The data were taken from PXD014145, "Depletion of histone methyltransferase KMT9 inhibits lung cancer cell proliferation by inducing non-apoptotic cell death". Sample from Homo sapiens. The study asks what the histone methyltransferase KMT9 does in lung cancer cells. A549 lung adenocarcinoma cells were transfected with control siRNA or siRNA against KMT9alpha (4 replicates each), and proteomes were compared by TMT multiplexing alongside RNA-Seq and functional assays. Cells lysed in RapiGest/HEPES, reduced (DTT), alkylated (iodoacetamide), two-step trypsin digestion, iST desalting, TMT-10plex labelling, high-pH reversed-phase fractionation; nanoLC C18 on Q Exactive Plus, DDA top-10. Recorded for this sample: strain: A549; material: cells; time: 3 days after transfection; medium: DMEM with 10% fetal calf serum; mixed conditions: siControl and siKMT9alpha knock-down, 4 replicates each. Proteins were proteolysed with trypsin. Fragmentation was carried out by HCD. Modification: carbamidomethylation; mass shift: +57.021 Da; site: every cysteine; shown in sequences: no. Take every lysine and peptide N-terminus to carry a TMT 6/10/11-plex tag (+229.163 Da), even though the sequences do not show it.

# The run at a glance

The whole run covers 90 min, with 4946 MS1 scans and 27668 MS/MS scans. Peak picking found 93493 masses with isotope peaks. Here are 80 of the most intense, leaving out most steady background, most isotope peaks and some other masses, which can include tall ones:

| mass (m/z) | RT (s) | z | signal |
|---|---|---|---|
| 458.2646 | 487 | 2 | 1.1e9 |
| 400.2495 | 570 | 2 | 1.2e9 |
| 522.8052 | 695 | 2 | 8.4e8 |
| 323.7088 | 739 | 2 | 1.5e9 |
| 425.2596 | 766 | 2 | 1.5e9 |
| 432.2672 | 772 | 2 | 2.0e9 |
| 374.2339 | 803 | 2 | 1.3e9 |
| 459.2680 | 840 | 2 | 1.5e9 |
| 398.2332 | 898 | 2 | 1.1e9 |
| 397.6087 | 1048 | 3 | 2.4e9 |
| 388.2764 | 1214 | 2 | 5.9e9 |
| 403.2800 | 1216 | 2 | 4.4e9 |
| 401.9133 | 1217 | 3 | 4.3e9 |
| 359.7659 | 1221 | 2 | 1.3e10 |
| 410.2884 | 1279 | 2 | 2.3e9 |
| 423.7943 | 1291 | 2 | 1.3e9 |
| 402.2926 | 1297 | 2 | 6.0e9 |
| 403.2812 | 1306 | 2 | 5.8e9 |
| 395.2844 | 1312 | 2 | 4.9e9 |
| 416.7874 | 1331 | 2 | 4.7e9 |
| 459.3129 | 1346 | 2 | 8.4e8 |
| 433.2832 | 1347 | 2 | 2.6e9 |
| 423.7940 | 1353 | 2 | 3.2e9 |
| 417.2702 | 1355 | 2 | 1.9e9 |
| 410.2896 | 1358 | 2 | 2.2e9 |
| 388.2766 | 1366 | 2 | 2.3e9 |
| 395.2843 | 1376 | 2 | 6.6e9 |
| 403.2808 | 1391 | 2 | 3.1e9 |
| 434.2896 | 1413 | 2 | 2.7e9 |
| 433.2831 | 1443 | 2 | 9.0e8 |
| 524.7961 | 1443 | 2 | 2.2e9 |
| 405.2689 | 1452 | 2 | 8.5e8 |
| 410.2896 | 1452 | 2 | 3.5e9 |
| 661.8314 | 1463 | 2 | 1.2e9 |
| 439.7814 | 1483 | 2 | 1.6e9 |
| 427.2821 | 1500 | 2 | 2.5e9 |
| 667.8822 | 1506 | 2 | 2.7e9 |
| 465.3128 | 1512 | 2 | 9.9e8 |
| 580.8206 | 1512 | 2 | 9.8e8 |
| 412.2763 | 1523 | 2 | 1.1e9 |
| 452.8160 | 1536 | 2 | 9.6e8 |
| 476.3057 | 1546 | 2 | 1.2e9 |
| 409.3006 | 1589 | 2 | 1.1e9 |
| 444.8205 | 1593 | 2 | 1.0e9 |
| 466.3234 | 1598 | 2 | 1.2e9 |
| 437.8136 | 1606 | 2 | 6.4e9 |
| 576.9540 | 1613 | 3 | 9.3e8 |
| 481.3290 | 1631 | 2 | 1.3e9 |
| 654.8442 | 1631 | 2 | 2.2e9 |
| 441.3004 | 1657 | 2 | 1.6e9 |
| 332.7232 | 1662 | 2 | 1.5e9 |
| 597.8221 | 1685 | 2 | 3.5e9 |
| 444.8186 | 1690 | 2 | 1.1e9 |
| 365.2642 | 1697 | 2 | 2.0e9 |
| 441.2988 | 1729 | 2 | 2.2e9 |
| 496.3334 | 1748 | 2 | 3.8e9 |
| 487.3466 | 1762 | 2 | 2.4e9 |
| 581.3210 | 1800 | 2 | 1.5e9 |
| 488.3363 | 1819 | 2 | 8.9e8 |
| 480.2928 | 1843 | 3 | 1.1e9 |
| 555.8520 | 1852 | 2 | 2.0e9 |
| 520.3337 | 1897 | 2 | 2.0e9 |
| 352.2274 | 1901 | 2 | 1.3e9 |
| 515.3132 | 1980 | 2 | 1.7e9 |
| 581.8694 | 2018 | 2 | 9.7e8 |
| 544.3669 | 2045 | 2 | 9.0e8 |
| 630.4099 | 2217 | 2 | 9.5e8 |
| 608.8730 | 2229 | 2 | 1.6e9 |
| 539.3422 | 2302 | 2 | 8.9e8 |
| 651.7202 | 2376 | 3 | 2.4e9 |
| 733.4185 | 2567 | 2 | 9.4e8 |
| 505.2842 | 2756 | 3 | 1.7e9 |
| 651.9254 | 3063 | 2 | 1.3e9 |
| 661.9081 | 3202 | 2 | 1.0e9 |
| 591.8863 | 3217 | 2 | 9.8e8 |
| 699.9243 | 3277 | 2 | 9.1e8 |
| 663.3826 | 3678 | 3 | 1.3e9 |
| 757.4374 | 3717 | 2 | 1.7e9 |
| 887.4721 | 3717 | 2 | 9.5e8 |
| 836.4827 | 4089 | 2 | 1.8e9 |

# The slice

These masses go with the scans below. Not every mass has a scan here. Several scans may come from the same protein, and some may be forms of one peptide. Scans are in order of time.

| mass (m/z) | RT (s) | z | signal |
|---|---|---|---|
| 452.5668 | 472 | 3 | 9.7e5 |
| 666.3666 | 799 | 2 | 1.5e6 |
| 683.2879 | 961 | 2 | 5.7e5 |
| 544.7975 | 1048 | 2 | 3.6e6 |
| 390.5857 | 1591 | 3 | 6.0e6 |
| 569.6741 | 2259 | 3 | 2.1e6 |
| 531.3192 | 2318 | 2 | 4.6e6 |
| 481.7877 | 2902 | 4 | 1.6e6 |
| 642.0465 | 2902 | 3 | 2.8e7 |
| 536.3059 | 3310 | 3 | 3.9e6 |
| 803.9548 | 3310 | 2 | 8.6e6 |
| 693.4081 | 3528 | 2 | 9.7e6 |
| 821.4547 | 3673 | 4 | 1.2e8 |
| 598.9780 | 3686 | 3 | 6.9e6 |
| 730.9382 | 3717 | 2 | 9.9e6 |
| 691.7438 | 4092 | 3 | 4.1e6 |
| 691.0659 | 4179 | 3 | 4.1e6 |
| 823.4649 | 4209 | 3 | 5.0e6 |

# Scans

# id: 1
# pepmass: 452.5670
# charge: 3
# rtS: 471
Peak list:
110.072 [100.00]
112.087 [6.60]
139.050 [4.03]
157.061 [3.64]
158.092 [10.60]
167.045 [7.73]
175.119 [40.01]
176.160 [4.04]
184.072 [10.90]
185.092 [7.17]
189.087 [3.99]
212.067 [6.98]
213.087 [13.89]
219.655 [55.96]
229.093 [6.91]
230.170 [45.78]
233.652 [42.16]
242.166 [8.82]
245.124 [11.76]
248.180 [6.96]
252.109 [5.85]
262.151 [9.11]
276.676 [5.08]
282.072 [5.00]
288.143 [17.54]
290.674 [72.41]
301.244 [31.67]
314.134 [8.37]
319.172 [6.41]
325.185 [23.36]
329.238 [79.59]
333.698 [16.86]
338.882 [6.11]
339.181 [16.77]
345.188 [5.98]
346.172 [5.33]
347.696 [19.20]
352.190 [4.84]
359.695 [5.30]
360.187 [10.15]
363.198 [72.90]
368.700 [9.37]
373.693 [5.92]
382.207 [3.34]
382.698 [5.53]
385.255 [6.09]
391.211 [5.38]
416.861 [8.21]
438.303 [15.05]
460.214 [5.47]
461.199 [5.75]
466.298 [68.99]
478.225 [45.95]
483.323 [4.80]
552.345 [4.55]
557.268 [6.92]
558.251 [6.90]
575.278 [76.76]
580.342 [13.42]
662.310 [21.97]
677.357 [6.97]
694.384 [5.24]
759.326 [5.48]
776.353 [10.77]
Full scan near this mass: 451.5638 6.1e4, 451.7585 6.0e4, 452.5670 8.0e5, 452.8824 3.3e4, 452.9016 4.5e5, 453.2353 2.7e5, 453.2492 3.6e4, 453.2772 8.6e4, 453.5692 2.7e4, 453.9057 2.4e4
Top candidate: VHNNSPDTSR
Confidence in the match: 99%
From: BUD13 homolog (BUD13, Q9BRD0)
Fragment ions: imm H at 110.072 | imm R-NH3 at 112.087 | y1-NH3 at 158.092 | y1 at 175.119 | internal SP at 185.092 | internal TS at 189.087 | internal PD at 213.087 | internal NN at 229.093 | tag ion at 230.170 | b2^2+ at 233.652 | y2-NH3 at 245.124 | internal HN at 252.109 | y2 at 262.151 | y5^2+ at 288.143 | b3^2+ at 290.674 | a1 at 301.244 | internal PDT at 314.134 | b1 at 329.238 | b4-NH3^2+ at 339.181 | y3-H2O at 345.188 | y3-NH3 at 346.172 | b4^2+ at 347.696 | y3 at 363.198 | b5-H2O^2+ at 382.207 | b5-NH3^2+ at 382.698 | b5^2+ at 391.211 | a2 at 438.303 | y4-H2O at 460.214 | y4-NH3 at 461.199 | b2 at 466.298 | y4 at 478.225 | a3 at 552.345 | y5-H2O at 557.268 | y5-NH3 at 558.251 | y5 at 575.278 | b3 at 580.342 | y6 at 662.310 | b4-NH3 at 677.357 | b4 at 694.384 | y7-NH3 at 759.326 | y7 at 776.353

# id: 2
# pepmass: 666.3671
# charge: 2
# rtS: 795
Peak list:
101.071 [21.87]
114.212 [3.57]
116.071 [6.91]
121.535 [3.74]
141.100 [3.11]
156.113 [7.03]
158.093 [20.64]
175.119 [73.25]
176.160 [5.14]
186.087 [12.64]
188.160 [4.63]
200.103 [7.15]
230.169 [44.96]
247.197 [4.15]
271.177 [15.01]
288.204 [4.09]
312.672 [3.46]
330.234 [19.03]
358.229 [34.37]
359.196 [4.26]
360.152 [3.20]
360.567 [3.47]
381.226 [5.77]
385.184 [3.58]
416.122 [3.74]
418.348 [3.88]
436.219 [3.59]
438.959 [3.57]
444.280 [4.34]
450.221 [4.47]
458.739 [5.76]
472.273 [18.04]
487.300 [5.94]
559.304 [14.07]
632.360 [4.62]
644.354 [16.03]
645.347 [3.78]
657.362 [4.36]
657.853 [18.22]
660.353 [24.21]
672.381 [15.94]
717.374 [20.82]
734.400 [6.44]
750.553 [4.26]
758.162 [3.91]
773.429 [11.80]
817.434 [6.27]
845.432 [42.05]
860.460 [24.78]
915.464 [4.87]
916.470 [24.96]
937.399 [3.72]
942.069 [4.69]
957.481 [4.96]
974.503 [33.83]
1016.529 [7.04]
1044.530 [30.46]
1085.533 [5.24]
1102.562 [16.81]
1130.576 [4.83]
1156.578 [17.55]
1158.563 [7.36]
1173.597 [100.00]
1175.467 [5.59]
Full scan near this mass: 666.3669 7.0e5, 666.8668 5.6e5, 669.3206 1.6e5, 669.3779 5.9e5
Top candidate: QNSTGQAQIR
Confidence in the match: 99%
From: Ras GTPase-activating protein nGAP (RASAL2, Q9UJF2)
Fragment ions: imm Q at 101.071 | y1-NH3 at 158.093 | y1 at 175.119 | internal GQ at 186.087 | internal QA at 200.103 | tag ion at 230.169 | y2-NH3 at 271.177 | y2 at 288.204 | a1 at 330.234 | b1 at 358.229 | internal NSTG at 360.152 | internal GQAQ at 385.184 | a2 at 444.280 | b2 at 472.273 | y4 at 487.300 | b3 at 559.304 | a4 at 632.360 | precursor-H2O^2+ at 657.362 | precursor-NH3^2+ at 657.853 | b4 at 660.353 | y6 at 672.381 | b5 at 717.374 | y7 at 773.429 | a6 at 817.434 | b6 at 845.432 | y8 at 860.460 | b7 at 916.470 | y9-NH3 at 957.481 | y9 at 974.503 | a8 at 1016.529 | b8 at 1044.530

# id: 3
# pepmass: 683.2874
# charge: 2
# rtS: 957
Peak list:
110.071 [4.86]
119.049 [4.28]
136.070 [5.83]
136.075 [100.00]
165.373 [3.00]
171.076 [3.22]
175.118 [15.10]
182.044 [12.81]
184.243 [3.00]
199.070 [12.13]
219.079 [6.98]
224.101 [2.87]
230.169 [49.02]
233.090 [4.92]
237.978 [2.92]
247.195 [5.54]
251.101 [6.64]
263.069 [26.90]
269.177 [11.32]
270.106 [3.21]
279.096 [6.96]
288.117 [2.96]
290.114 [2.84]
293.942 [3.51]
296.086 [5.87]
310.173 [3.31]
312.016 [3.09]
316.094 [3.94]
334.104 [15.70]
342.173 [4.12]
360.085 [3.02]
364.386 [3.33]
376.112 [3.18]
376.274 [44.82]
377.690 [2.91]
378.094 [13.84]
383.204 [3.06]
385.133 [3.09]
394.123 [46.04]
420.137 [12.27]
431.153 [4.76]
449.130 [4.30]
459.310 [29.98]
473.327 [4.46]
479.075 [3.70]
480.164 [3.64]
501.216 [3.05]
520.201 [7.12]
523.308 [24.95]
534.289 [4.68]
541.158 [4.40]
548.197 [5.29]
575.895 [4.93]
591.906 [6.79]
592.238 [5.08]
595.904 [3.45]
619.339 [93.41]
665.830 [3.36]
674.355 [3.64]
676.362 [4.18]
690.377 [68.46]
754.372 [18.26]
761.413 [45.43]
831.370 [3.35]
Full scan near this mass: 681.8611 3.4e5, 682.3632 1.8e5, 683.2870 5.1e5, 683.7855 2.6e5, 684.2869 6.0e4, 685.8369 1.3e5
Top candidate: unassigned

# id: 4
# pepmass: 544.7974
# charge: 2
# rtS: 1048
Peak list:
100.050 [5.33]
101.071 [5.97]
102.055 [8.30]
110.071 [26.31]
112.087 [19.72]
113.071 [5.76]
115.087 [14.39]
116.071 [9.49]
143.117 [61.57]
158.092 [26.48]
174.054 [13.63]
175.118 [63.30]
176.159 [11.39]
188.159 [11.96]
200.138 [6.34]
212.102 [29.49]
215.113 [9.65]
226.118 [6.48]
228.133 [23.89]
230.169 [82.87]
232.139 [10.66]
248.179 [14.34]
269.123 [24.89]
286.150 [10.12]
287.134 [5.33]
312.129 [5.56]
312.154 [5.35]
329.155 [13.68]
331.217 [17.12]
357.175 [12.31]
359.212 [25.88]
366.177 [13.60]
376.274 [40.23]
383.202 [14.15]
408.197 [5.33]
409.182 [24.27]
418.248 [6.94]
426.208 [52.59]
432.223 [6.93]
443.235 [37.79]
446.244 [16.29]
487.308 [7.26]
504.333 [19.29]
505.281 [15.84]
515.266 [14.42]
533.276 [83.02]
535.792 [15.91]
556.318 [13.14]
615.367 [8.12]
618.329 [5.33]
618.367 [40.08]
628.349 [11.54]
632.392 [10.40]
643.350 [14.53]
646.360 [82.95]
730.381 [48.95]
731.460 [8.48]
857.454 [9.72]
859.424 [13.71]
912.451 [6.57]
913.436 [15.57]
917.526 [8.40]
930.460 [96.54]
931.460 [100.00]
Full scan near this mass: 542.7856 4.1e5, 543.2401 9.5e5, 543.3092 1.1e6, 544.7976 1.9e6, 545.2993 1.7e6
Top candidate: ESSLPNGR
Confidence in the match: 99%
From: Ras GTPase-activating protein nGAP (RASAL2, Q9UJF2)
Fragment ions: imm E at 102.055 | imm R-NH3 at 112.087 | y1-NH3 at 158.092 | y1 at 175.118 | internal PN at 212.102 | y2-NH3 at 215.113 | tag ion at 230.169 | y2 at 232.139 | internal PNG at 269.123 | y3-NH3 at 329.155 | a1 at 331.217 | b1 at 359.212 | a2 at 418.248 | y4-NH3 at 426.208 | y4 at 443.235 | b2 at 446.244 | a3 at 505.281 | b3-H2O at 515.266 | b3 at 533.276 | precursor-H2O^2+ at 535.792 | y5 at 556.318 | a4 at 618.367 | b4-H2O at 628.349 | y6 at 643.350 | b4 at 646.360 | y7 at 730.381 | b6 at 857.454

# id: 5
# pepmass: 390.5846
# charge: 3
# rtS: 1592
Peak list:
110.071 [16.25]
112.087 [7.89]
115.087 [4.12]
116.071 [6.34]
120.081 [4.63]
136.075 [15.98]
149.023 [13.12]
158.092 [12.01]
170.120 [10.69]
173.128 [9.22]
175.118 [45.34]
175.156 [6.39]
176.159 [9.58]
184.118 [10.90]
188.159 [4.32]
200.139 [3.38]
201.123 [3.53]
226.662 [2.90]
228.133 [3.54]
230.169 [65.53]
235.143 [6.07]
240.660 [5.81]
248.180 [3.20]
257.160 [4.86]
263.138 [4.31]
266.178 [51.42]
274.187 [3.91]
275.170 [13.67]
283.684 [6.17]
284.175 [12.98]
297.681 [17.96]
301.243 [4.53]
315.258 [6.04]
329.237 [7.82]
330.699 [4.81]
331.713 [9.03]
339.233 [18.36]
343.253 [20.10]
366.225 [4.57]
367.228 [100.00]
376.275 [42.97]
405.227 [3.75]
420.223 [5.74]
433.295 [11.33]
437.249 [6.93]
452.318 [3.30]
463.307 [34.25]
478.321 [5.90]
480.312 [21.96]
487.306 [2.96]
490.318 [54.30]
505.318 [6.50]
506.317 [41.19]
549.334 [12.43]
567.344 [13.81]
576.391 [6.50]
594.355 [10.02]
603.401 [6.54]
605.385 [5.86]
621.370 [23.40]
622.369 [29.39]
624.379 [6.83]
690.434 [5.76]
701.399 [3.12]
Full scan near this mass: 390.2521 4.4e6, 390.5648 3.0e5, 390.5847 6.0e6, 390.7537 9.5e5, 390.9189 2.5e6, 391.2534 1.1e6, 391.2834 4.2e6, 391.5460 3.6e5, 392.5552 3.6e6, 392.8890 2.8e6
Top candidate: HISIGGK
Confidence in the match: 99%
From: Hepatocyte growth factor receptor (MET, P08581)
Fragment ions: imm H at 110.071 | b1^2+ at 184.118 | internal IGG at 228.133 | tag ion at 230.169 | b2^2+ at 240.660 | b3-H2O^2+ at 275.170 | b3^2+ at 284.175 | b4-H2O^2+ at 331.713 | a1 at 339.233 | b1 at 367.228 | y1 at 376.275 | y2 at 433.295 | a2 at 452.318 | b2 at 480.312 | y3 at 490.318 | b3-H2O at 549.334 | b3 at 567.344 | y4 at 603.401 | y5 at 690.434

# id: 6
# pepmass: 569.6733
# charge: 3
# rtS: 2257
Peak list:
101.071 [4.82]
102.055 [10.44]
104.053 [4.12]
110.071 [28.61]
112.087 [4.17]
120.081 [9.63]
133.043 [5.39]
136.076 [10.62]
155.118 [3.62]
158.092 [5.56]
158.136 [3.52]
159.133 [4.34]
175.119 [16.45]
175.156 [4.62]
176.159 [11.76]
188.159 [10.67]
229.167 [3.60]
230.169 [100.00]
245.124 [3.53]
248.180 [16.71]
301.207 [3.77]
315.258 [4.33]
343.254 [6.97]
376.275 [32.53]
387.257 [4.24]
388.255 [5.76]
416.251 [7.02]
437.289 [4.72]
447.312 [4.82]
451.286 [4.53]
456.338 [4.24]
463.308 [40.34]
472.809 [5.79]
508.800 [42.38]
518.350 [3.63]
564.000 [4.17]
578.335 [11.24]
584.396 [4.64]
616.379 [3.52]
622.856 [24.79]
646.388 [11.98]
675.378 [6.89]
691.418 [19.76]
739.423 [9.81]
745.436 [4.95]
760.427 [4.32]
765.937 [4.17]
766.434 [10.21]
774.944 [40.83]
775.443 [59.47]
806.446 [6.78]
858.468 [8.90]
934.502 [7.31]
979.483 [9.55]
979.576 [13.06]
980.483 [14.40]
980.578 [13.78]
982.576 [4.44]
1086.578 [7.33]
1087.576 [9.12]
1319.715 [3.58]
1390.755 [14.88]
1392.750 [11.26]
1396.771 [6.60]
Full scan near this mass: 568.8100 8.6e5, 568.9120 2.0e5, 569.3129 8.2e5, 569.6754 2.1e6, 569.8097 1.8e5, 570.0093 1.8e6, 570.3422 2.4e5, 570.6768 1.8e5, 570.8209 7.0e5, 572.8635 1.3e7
Top candidate: WKQDLDSK
Confidence in the match: 99%
From: Ras-related protein Rab-7L1 (RAB29, O14966)
Fragment ions: imm Q at 101.071 | tag ion at 230.169 | y1 at 376.275 | b2^2+ at 387.257 | a1 at 388.255 | b1 at 416.251 | b3^2+ at 451.286 | y2 at 463.308 | b4^2+ at 508.800 | precursor-NH3^3+ at 564.000 | y3 at 578.335 | b6^2+ at 622.856 | y7^2+ at 646.388 | y4 at 691.418 | y5 at 806.446 | y6 at 934.502

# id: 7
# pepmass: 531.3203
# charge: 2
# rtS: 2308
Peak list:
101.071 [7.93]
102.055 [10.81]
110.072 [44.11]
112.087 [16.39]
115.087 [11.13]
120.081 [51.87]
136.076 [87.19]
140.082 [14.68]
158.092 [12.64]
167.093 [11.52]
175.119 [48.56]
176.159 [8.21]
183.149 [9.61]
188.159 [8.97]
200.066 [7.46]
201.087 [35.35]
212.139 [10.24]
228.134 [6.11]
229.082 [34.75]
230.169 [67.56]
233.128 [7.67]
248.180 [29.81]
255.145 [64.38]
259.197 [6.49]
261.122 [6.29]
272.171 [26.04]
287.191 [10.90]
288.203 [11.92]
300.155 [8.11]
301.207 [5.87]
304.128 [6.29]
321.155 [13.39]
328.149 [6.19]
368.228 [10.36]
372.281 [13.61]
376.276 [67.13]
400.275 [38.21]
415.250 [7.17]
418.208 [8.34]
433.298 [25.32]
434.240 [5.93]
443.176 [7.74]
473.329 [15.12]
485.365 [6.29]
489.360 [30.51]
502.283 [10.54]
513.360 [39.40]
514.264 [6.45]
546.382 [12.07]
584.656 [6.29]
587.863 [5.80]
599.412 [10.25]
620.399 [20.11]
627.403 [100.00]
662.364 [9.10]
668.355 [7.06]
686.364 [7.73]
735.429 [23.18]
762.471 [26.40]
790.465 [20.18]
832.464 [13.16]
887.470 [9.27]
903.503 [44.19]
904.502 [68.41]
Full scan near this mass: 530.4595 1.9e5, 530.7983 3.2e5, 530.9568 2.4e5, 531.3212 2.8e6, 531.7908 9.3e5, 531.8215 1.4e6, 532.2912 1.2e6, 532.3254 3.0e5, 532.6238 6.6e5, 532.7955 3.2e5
Top candidate: GLLNYPR
Confidence in the match: 99%
From: Malonyl-CoA-acyl carrier protein transacylase, mitochondrial (MCAT, Q8IVS2)
Fragment ions: imm R-NH3 at 112.087 | imm Y at 136.076 | y1-NH3 at 158.092 | y1 at 175.119 | tag ion at 230.169 | y2-NH3 at 255.145 | a1 at 259.197 | y2 at 272.171 | b1 at 287.191 | a2 at 372.281 | b2 at 400.275 | y3-NH3 at 418.208 | a3 at 485.365 | b3 at 513.360 | a4 at 599.412 | b4 at 627.403 | y5 at 662.364 | a5 at 762.471 | b5 at 790.465

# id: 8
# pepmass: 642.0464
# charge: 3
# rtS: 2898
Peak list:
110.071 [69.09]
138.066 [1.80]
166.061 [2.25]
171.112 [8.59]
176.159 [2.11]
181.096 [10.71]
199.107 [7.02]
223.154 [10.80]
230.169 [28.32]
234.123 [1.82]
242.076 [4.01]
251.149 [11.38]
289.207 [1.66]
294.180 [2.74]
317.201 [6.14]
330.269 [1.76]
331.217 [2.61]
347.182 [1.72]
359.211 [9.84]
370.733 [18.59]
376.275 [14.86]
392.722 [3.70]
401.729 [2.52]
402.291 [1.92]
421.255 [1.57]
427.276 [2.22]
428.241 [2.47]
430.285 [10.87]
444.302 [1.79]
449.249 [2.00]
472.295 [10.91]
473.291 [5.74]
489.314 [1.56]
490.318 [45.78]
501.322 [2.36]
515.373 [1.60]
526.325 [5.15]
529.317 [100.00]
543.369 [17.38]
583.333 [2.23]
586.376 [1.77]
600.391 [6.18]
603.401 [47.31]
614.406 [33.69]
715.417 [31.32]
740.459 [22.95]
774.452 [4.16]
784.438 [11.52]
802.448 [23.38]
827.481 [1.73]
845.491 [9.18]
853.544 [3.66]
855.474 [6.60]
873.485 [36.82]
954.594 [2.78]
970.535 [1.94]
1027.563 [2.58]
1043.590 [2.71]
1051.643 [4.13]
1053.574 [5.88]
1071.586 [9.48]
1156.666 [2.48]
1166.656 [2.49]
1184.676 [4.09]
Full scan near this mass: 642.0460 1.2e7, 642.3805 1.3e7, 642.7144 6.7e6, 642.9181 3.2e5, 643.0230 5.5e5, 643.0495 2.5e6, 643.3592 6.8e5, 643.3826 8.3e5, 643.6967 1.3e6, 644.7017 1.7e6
Top candidate: SLLGDSAPTLHLNK
Confidence in the match: 99%
From: Arf-GAP domain and FG repeat-containing protein 1 (AGFG1, P52594)
Fragment ions: imm H at 110.071 | internal LG at 171.112 | internal PT-H2O at 181.096 | internal PT at 199.107 | internal LH-CO at 223.154 | tag ion at 230.169 | internal LH at 251.149 | a1 at 289.207 | b1 at 317.201 | y4^2+ at 370.733 | y1 at 376.275 | a2 at 402.291 | y5^2+ at 427.276 | b2 at 430.285 | internal PTLH at 449.249 | y2-NH3 at 473.291 | y2 at 490.318 | a3 at 515.373 | y7^2+ at 526.325 | b3 at 543.369 | y3-NH3 at 586.376 | b4 at 600.391 | y3 at 603.401 | b5 at 715.417 | y4 at 740.459 | a6 at 774.452 | b6-H2O at 784.438 | b6 at 802.448 | a7 at 845.491 | y5 at 853.544 | b7-H2O at 855.474 | b7 at 873.485 | y6 at 954.594 | b8 at 970.535 | a9 at 1043.590 | y7 at 1051.643 | b9-H2O at 1053.574 | b9 at 1071.586 | b10-H2O at 1166.656 | b10 at 1184.676

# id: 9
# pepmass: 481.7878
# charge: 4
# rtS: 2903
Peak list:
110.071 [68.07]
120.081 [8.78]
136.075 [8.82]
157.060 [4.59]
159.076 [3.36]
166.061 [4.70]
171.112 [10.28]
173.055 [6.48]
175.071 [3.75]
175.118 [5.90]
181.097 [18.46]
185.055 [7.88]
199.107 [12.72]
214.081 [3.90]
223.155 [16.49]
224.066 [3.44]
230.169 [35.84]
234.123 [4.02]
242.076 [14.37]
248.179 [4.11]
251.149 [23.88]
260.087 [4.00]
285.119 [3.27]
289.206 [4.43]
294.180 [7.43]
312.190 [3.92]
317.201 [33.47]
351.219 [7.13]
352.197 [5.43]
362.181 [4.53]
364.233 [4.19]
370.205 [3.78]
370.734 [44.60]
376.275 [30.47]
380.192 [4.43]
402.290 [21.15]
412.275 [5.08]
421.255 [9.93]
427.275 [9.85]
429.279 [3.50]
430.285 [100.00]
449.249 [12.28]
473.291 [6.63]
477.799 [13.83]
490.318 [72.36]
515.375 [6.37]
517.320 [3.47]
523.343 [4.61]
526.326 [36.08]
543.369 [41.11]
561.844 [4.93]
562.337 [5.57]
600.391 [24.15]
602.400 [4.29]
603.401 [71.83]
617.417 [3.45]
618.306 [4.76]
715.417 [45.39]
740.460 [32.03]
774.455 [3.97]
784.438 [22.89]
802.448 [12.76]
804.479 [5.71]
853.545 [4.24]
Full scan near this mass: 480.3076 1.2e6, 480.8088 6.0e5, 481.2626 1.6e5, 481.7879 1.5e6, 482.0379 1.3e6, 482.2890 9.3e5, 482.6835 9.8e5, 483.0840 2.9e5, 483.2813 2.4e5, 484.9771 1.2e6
Same neutral mass as scan 8, at another charge and at about the same time. The peaks in common include that scan's y1, y2, y3, y4, y4^2+, y5, y5^2+ and y7^2+.
Top candidate: SLLGDSAPTLHLNK
Confidence in the match: 99%
From: Arf-GAP domain and FG repeat-containing protein 1 (AGFG1, P52594)
Fragment ions: imm H at 110.071 | internal SA at 159.076 | internal LG at 171.112 | internal GD at 173.055 | internal PT-H2O at 181.097 | internal PT at 199.107 | internal LH-CO at 223.155 | tag ion at 230.169 | internal GDS-H2O at 242.076 | internal LH at 251.149 | internal GDS at 260.087 | a1 at 289.206 | internal PTL-H2O at 294.180 | internal PTL at 312.190 | b1 at 317.201 | y7^3+ at 351.219 | internal TLH at 352.197 | internal LHL at 364.233 | y4^2+ at 370.734 | y1 at 376.275 | a2 at 402.290 | b2-H2O at 412.275 | y5^2+ at 427.275 | b2 at 430.285 | internal PTLH at 449.249 | y2-NH3 at 473.291 | y6^2+ at 477.799 | y2 at 490.318 | a3 at 515.375 | y7-H2O^2+ at 517.320 | y7^2+ at 526.326 | b3 at 543.369 | y8^2+ at 561.844 | internal PTLHL at 562.337 | b4 at 600.391 | y3 at 603.401 | b5 at 715.417 | y4 at 740.460 | a6 at 774.455 | b6-H2O at 784.438 | b6 at 802.448 | y5 at 853.545

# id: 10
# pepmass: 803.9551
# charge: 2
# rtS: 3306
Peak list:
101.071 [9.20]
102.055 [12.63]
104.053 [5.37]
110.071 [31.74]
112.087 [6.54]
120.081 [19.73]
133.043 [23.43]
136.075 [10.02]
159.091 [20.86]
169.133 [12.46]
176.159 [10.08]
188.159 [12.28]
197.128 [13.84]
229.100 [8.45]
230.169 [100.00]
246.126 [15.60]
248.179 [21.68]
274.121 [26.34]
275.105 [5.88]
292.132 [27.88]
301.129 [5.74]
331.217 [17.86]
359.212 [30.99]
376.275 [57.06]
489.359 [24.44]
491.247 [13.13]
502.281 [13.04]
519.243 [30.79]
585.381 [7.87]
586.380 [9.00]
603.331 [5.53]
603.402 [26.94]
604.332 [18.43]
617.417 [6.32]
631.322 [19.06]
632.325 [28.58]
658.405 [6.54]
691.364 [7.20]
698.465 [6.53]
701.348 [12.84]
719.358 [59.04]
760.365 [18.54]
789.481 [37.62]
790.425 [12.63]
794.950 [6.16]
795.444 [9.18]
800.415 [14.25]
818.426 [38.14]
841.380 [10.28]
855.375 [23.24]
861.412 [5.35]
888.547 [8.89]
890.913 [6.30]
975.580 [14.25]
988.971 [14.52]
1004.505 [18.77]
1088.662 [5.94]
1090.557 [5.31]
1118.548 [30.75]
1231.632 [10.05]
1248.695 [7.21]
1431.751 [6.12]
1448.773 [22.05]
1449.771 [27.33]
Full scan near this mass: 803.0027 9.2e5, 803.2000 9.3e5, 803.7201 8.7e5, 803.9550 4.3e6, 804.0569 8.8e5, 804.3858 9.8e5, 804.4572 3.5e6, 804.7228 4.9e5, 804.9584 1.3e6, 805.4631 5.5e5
Top candidate: ECLSVWNIK
Confidence in the match: 99%
From: Nucleolar protein 11 (NOL11, Q9H8H0)
Fragment ions: imm E at 102.055 | imm C(cam) at 133.043 | imm W at 159.091 | tag ion at 230.169 | internal CL-CO at 246.126 | internal CL at 274.121 | internal WN at 301.129 | a1 at 331.217 | b1 at 359.212 | y1 at 376.275 | y2 at 489.359 | a2 at 491.247 | b2 at 519.243 | y3-NH3 at 586.380 | y3 at 603.402 | a3 at 604.332 | b3 at 632.325 | a4 at 691.364 | b4-H2O at 701.348 | b4 at 719.358 | y4 at 789.481 | precursor-H2O^2+ at 794.950 | precursor-NH3^2+ at 795.444 | b5-H2O at 800.415 | b5 at 818.426 | y5 at 888.547 | y6 at 975.580 | b6 at 1004.505 | y7 at 1088.662 | a7 at 1090.557 | b7 at 1118.548 | b8 at 1231.632 | y8 at 1248.695

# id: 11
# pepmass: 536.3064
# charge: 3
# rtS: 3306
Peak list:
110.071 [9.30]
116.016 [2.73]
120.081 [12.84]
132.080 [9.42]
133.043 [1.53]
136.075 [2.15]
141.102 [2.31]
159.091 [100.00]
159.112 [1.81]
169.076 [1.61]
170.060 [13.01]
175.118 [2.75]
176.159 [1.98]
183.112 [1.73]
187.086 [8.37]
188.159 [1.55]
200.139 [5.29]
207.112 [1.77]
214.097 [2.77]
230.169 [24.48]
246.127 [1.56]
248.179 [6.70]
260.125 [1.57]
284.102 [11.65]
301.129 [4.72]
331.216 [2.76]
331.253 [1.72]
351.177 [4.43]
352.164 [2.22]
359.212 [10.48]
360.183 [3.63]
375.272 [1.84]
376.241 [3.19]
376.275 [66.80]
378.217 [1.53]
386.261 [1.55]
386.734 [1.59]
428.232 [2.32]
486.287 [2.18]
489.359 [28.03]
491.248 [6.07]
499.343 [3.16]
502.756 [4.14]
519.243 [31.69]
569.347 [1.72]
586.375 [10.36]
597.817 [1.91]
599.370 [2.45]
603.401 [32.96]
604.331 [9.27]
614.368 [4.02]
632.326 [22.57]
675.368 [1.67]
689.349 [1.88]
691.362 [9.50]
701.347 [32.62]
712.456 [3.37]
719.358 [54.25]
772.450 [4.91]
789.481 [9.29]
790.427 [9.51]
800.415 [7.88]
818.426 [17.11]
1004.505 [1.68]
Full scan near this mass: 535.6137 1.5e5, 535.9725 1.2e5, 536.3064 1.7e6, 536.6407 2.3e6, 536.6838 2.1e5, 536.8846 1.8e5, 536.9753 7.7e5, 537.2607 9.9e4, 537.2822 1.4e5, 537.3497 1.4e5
Same neutral mass as scan 10, in a different charge state and at about the same time. Shared peaks include scan 10's b3, b4, b5, b6, y1, y2, y3 and y4.
Top candidate: ECLSVWNIK
Confidence in the match: 99%
From: Nucleolar protein 11 (NOL11, Q9H8H0)
Fragment ions: imm C(cam) at 133.043 | imm W at 159.091 | tag ion at 230.169 | internal WN at 301.129 | a1 at 331.216 | b1 at 359.212 | y1 at 376.275 | y4-NH3^2+ at 386.734 | y2 at 489.359 | a2 at 491.248 | b2 at 519.243 | y3-NH3 at 586.375 | y3 at 603.401 | a3 at 604.331 | b3 at 632.326 | a4 at 691.362 | b4-H2O at 701.347 | b4 at 719.358 | y4-NH3 at 772.450 | y4 at 789.481 | a5 at 790.427 | b5-H2O at 800.415 | b5 at 818.426 | b6 at 1004.505

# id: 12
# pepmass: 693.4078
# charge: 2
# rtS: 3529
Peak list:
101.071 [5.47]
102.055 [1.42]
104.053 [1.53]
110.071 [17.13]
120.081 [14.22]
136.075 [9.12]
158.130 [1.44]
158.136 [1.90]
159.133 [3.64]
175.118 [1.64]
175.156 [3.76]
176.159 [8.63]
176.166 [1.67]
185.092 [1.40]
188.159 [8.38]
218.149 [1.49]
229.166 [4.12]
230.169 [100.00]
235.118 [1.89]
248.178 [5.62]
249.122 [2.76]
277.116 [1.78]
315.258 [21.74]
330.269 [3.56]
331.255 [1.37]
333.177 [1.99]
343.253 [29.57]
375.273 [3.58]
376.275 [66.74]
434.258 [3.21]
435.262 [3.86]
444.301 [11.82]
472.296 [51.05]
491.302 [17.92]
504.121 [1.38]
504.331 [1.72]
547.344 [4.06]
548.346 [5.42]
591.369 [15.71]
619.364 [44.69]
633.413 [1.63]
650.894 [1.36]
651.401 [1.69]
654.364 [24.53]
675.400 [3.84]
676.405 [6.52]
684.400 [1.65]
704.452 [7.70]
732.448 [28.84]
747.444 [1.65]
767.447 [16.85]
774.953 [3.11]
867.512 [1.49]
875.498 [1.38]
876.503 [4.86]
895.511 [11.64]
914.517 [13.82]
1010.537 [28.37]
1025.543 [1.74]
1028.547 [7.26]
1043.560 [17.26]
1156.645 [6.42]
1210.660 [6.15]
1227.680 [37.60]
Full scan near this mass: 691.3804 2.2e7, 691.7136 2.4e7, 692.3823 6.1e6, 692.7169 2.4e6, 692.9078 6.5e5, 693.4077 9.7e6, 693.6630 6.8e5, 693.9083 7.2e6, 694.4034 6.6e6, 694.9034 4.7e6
Top candidate: LEFLYDK
Confidence in the match: 99%
From: Protein transport protein Sec31A (SEC31A, O94979)
Fragment ions: imm E at 102.055 | imm F at 120.081 | imm Y at 136.075 | tag ion at 230.169 | internal EF-CO at 249.122 | internal EF at 277.116 | a1 at 315.258 | b1 at 343.253 | y1 at 376.275 | a2 at 444.301 | b2 at 472.296 | y2 at 491.302 | a3 at 591.369 | b3 at 619.364 | y3 at 654.364 | precursor-H2O^2+ at 684.400 | a4 at 704.452 | b4 at 732.448 | y4 at 767.447 | a5 at 867.512 | b5 at 895.511 | y5 at 914.517 | b6 at 1010.537 | y6-H2O at 1025.543 | y6 at 1043.560

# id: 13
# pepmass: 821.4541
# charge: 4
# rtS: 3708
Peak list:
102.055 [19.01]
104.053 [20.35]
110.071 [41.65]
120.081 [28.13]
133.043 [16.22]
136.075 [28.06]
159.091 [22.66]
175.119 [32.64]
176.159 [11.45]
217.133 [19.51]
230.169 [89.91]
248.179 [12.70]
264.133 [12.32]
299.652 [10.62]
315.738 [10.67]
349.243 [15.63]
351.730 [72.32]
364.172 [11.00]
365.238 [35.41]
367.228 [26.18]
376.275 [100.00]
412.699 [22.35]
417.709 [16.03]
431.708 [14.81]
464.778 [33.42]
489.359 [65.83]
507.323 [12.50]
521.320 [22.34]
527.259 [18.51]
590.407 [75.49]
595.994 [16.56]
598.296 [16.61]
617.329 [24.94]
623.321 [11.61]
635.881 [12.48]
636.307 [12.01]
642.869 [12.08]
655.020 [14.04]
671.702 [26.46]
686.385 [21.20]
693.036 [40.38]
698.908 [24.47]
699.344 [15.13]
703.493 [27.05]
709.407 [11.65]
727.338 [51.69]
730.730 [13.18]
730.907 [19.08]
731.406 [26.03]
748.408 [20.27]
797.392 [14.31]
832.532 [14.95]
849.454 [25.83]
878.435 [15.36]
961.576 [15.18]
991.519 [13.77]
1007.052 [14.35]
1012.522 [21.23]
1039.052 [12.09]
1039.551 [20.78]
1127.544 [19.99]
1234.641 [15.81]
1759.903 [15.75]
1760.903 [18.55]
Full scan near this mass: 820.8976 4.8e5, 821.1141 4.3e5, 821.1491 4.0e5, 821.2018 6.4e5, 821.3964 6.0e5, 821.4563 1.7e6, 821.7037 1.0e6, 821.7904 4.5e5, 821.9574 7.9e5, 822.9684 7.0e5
Top candidate: FM[+15.9949]NSHLQKPYEINLMEELTLK isolated at M+1
Confidence in the match: 98%
From: Probable ATP-dependent RNA helicase DDX6 (DDX6, P26196)
Fragment ions: imm E at 102.055 | imm M at 104.053 | imm H at 110.071 | imm F at 120.081 | imm Y at 136.075 | tag ion at 230.169 | a1 at 349.243 | y1 at 376.275 | b5^2+ at 431.708 | y2 at 489.359 | y3 at 590.407 | b11^3+ at 617.329 | b12^3+ at 655.020 | b13^3+ at 693.036 | y4 at 703.493 | b14^3+ at 730.730 | b8^2+ at 730.907 | b8^2+ 13C at 731.406 | y5 at 832.532 | y6 at 961.576 | b13^2+ at 1039.052 | b7-CH4SO at 1039.551

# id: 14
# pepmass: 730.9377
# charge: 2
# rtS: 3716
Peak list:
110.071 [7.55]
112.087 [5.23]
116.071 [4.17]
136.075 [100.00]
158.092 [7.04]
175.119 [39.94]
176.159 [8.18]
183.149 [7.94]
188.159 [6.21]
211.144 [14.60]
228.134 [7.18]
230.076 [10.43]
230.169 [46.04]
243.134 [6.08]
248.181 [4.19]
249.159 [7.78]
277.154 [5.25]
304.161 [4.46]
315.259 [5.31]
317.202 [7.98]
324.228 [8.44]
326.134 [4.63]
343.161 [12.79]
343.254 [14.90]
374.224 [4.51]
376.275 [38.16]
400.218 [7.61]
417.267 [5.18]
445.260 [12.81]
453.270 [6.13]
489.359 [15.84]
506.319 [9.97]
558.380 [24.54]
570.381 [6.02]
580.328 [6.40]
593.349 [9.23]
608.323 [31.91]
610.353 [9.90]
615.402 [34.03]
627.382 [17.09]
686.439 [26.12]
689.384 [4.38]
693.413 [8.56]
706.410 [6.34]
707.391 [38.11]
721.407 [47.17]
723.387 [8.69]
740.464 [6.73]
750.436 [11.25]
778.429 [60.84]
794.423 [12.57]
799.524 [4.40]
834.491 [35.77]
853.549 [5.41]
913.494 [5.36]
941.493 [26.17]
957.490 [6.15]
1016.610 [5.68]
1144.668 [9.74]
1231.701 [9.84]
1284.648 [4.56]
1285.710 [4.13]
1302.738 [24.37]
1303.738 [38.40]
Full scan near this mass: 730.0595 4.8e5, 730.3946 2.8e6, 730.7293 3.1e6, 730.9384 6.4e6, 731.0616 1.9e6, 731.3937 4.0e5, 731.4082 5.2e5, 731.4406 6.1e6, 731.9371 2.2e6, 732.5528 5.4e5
Top candidate: SGAYLIPLLER
Confidence in the match: 99%
From: Probable ATP-dependent RNA helicase DDX6 (DDX6, P26196)
Fragment ions: imm R-NH3 at 112.087 | imm Y at 136.075 | y1-NH3 at 158.092 | y1 at 175.119 | tag ion at 230.169 | y2 at 304.161 | b1 at 317.202 | internal LIP at 324.228 | b2 at 374.224 | y3-NH3 at 400.218 | a3 at 417.267 | b3 at 445.260 | internal PLLE at 453.270 | a4 at 580.328 | b4 at 608.323 | y5-NH3 at 610.353 | y5 at 627.382 | a5 at 693.413 | b5 at 721.407 | y6 at 740.464 | b6 at 834.491 | y7 at 853.549 | y8 at 1016.610 | y10 at 1144.668

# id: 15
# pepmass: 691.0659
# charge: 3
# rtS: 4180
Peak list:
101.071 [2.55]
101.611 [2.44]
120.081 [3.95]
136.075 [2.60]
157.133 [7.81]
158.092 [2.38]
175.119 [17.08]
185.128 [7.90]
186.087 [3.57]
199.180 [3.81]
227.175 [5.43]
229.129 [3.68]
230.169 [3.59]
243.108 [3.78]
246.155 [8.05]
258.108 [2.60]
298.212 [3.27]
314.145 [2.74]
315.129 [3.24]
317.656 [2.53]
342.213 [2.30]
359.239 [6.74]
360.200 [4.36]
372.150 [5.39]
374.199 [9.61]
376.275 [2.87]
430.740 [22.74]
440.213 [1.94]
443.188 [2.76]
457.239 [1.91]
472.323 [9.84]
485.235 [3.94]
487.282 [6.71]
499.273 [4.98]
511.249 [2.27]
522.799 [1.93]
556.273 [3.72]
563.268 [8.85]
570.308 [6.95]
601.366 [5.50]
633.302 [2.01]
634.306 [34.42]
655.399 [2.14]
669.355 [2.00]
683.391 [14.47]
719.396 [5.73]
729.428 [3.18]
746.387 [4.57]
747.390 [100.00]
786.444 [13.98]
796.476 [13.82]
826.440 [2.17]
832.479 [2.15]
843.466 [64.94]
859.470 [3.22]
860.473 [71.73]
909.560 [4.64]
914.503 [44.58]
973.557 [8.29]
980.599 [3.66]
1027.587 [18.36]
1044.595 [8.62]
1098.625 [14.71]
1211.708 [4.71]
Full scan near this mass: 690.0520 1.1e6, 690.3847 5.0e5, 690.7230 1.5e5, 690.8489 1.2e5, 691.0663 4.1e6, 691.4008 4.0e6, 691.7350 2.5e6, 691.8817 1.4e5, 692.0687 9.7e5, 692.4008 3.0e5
Top candidate: M[+15.9949]ADAIILAIAGGQELLAR
Confidence in the match: 99%
From: Protein transport protein Sec31A (SEC31A, O94979)
Fragment ions: imm Q at 101.071 | internal AI-CO at 157.133 | y1-NH3 at 158.092 | y1 at 175.119 | internal AI at 185.128 | internal GQ at 186.087 | internal II-CO at 199.180 | internal II at 227.175 | y2-NH3 at 229.129 | tag ion at 230.169 | internal GGQ at 243.108 | y2 at 246.155 | internal QE at 258.108 | internal AII at 298.212 | internal AGGQ at 314.145 | internal GQE at 315.129 | y3-NH3 at 342.213 | y3 at 359.239 | internal GGQE at 372.150 | y4 at 472.323 | b3-CH4SO at 499.273 | b3 at 563.268 | b4-CH4SO at 570.308 | y5 at 601.366 | b4 at 634.306 | b5-CH4SO at 683.391 | a5 at 719.396 | y6 at 729.428 | b5 at 747.390 | y7 at 786.444 | b6-CH4SO at 796.476 | y8-NH3 at 826.440 | a6 at 832.479 | y8 at 843.466 | b6 at 860.473 | b7-CH4SO at 909.560 | y9 at 914.503 | b7 at 973.557 | b8-CH4SO at 980.599 | y10 at 1027.587 | b8 at 1044.595 | y11 at 1098.625 | y12 at 1211.708

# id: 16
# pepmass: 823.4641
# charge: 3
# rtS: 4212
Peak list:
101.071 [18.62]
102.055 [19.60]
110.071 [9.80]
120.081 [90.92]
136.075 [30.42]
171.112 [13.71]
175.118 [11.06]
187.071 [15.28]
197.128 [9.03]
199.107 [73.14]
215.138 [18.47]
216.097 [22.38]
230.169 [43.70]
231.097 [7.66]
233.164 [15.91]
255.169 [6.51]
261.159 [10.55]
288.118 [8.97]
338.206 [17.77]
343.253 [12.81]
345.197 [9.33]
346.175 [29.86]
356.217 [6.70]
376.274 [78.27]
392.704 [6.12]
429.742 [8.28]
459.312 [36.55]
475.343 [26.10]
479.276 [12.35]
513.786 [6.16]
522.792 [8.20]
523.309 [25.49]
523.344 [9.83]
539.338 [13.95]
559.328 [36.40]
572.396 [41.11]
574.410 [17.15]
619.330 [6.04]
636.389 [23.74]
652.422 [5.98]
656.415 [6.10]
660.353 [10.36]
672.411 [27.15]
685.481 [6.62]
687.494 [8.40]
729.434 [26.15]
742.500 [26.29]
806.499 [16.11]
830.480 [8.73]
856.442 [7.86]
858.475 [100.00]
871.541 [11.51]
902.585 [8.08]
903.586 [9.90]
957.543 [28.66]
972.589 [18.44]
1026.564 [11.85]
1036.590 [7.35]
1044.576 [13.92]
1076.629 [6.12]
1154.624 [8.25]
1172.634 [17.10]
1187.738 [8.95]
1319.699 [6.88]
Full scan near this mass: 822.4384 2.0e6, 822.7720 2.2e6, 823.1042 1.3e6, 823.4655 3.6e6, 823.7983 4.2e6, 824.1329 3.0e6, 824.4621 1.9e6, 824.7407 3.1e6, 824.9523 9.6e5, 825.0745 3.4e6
Top candidate: ITDIGEVSQFLTEGIIM[+15.9949]K
Confidence in the match: 99%
From: Hepatocyte growth factor receptor (MET, P08581)
Fragment ions: imm Q at 101.071 | imm E at 102.055 | imm F at 120.081 | internal IG at 171.112 | internal GE at 187.071 | internal LT-H2O at 197.128 | internal LT at 215.138 | internal SQ at 216.097 | tag ion at 230.169 | internal TE at 231.097 | internal FL-CO at 233.164 | internal FL at 261.159 | internal TEG at 288.118 | b1 at 343.253 | y1 at 376.274 | y2-CH4SO at 459.312 | y2 at 523.309 | b3 at 559.328 | y3-CH4SO at 572.396 | y3 at 636.389 | b4 at 672.411 | y4-CH4SO at 685.481 | b5 at 729.434 | y5-CH4SO at 742.500 | y5 at 806.499 | a6 at 830.480 | b6 at 858.475 | y6-CH4SO at 871.541 | b7 at 957.543 | y7-CH4SO at 972.589 | b8-H2O at 1026.564 | y7 at 1036.590 | b8 at 1044.576 | b9-H2O at 1154.624 | b9 at 1172.634 | b10 at 1319.699

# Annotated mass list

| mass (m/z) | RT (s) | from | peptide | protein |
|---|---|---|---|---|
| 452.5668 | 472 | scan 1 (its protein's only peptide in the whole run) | VHNNSPDTSR | BUD13 (rests on one peptide) |
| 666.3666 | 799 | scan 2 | QNSTGQAQIR | RASAL2 |
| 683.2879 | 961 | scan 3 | unknown | - |
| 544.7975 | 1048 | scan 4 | ESSLPNGR | RASAL2 |
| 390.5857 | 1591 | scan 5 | HISIGGK | MET |
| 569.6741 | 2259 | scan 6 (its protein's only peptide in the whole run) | WKQDLDSK | RAB29 (rests on one peptide) |
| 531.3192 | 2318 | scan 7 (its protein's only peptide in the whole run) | GLLNYPR | MCAT (rests on one peptide) |
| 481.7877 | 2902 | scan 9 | SLLGDSAPTLHLNK | AGFG1 |
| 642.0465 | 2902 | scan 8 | SLLGDSAPTLHLNK | AGFG1 |
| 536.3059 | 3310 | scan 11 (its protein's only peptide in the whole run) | ECLSVWNIK | NOL11 (rests on one peptide) |
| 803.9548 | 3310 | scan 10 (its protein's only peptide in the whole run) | ECLSVWNIK | NOL11 (rests on one peptide) |
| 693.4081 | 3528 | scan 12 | LEFLYDK | SEC31A |
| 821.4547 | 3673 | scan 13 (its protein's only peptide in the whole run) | FM[+15.9949]NSHLQKPYEINLMEELTLK isolated at M+1 | DDX6 (rests on one peptide) |
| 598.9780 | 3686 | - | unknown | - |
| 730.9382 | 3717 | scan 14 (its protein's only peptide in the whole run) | SGAYLIPLLER | DDX6 (rests on one peptide) |
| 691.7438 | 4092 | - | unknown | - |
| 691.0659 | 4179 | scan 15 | M[+15.9949]ADAIILAIAGGQELLAR | SEC31A |
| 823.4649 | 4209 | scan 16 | ITDIGEVSQFLTEGIIM[+15.9949]K | MET |

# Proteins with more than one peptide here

- Scans 2 and 4: 2 peptides of Ras GTPase-activating protein nGAP (RASAL2, Q9UJF2). These scans cover residues 698-705 and 862-871 of its 1139 residues.
- Scans 5 and 16: 2 peptides of Hepatocyte growth factor receptor (MET, P08581). These scans cover residues 689-695 and 1115-1132 of its 1390 residues.
- Scans 12 and 15: 2 peptides of Protein transport protein Sec31A (SEC31A, O94979). These scans cover residues 595-612 and 1150-1156 of its 1220 residues.
- Scans 13 and 14: 2 peptides of Probable ATP-dependent RNA helicase DDX6 (DDX6, P26196). These scans cover residues 147-157 and 287-307 of its 483 residues.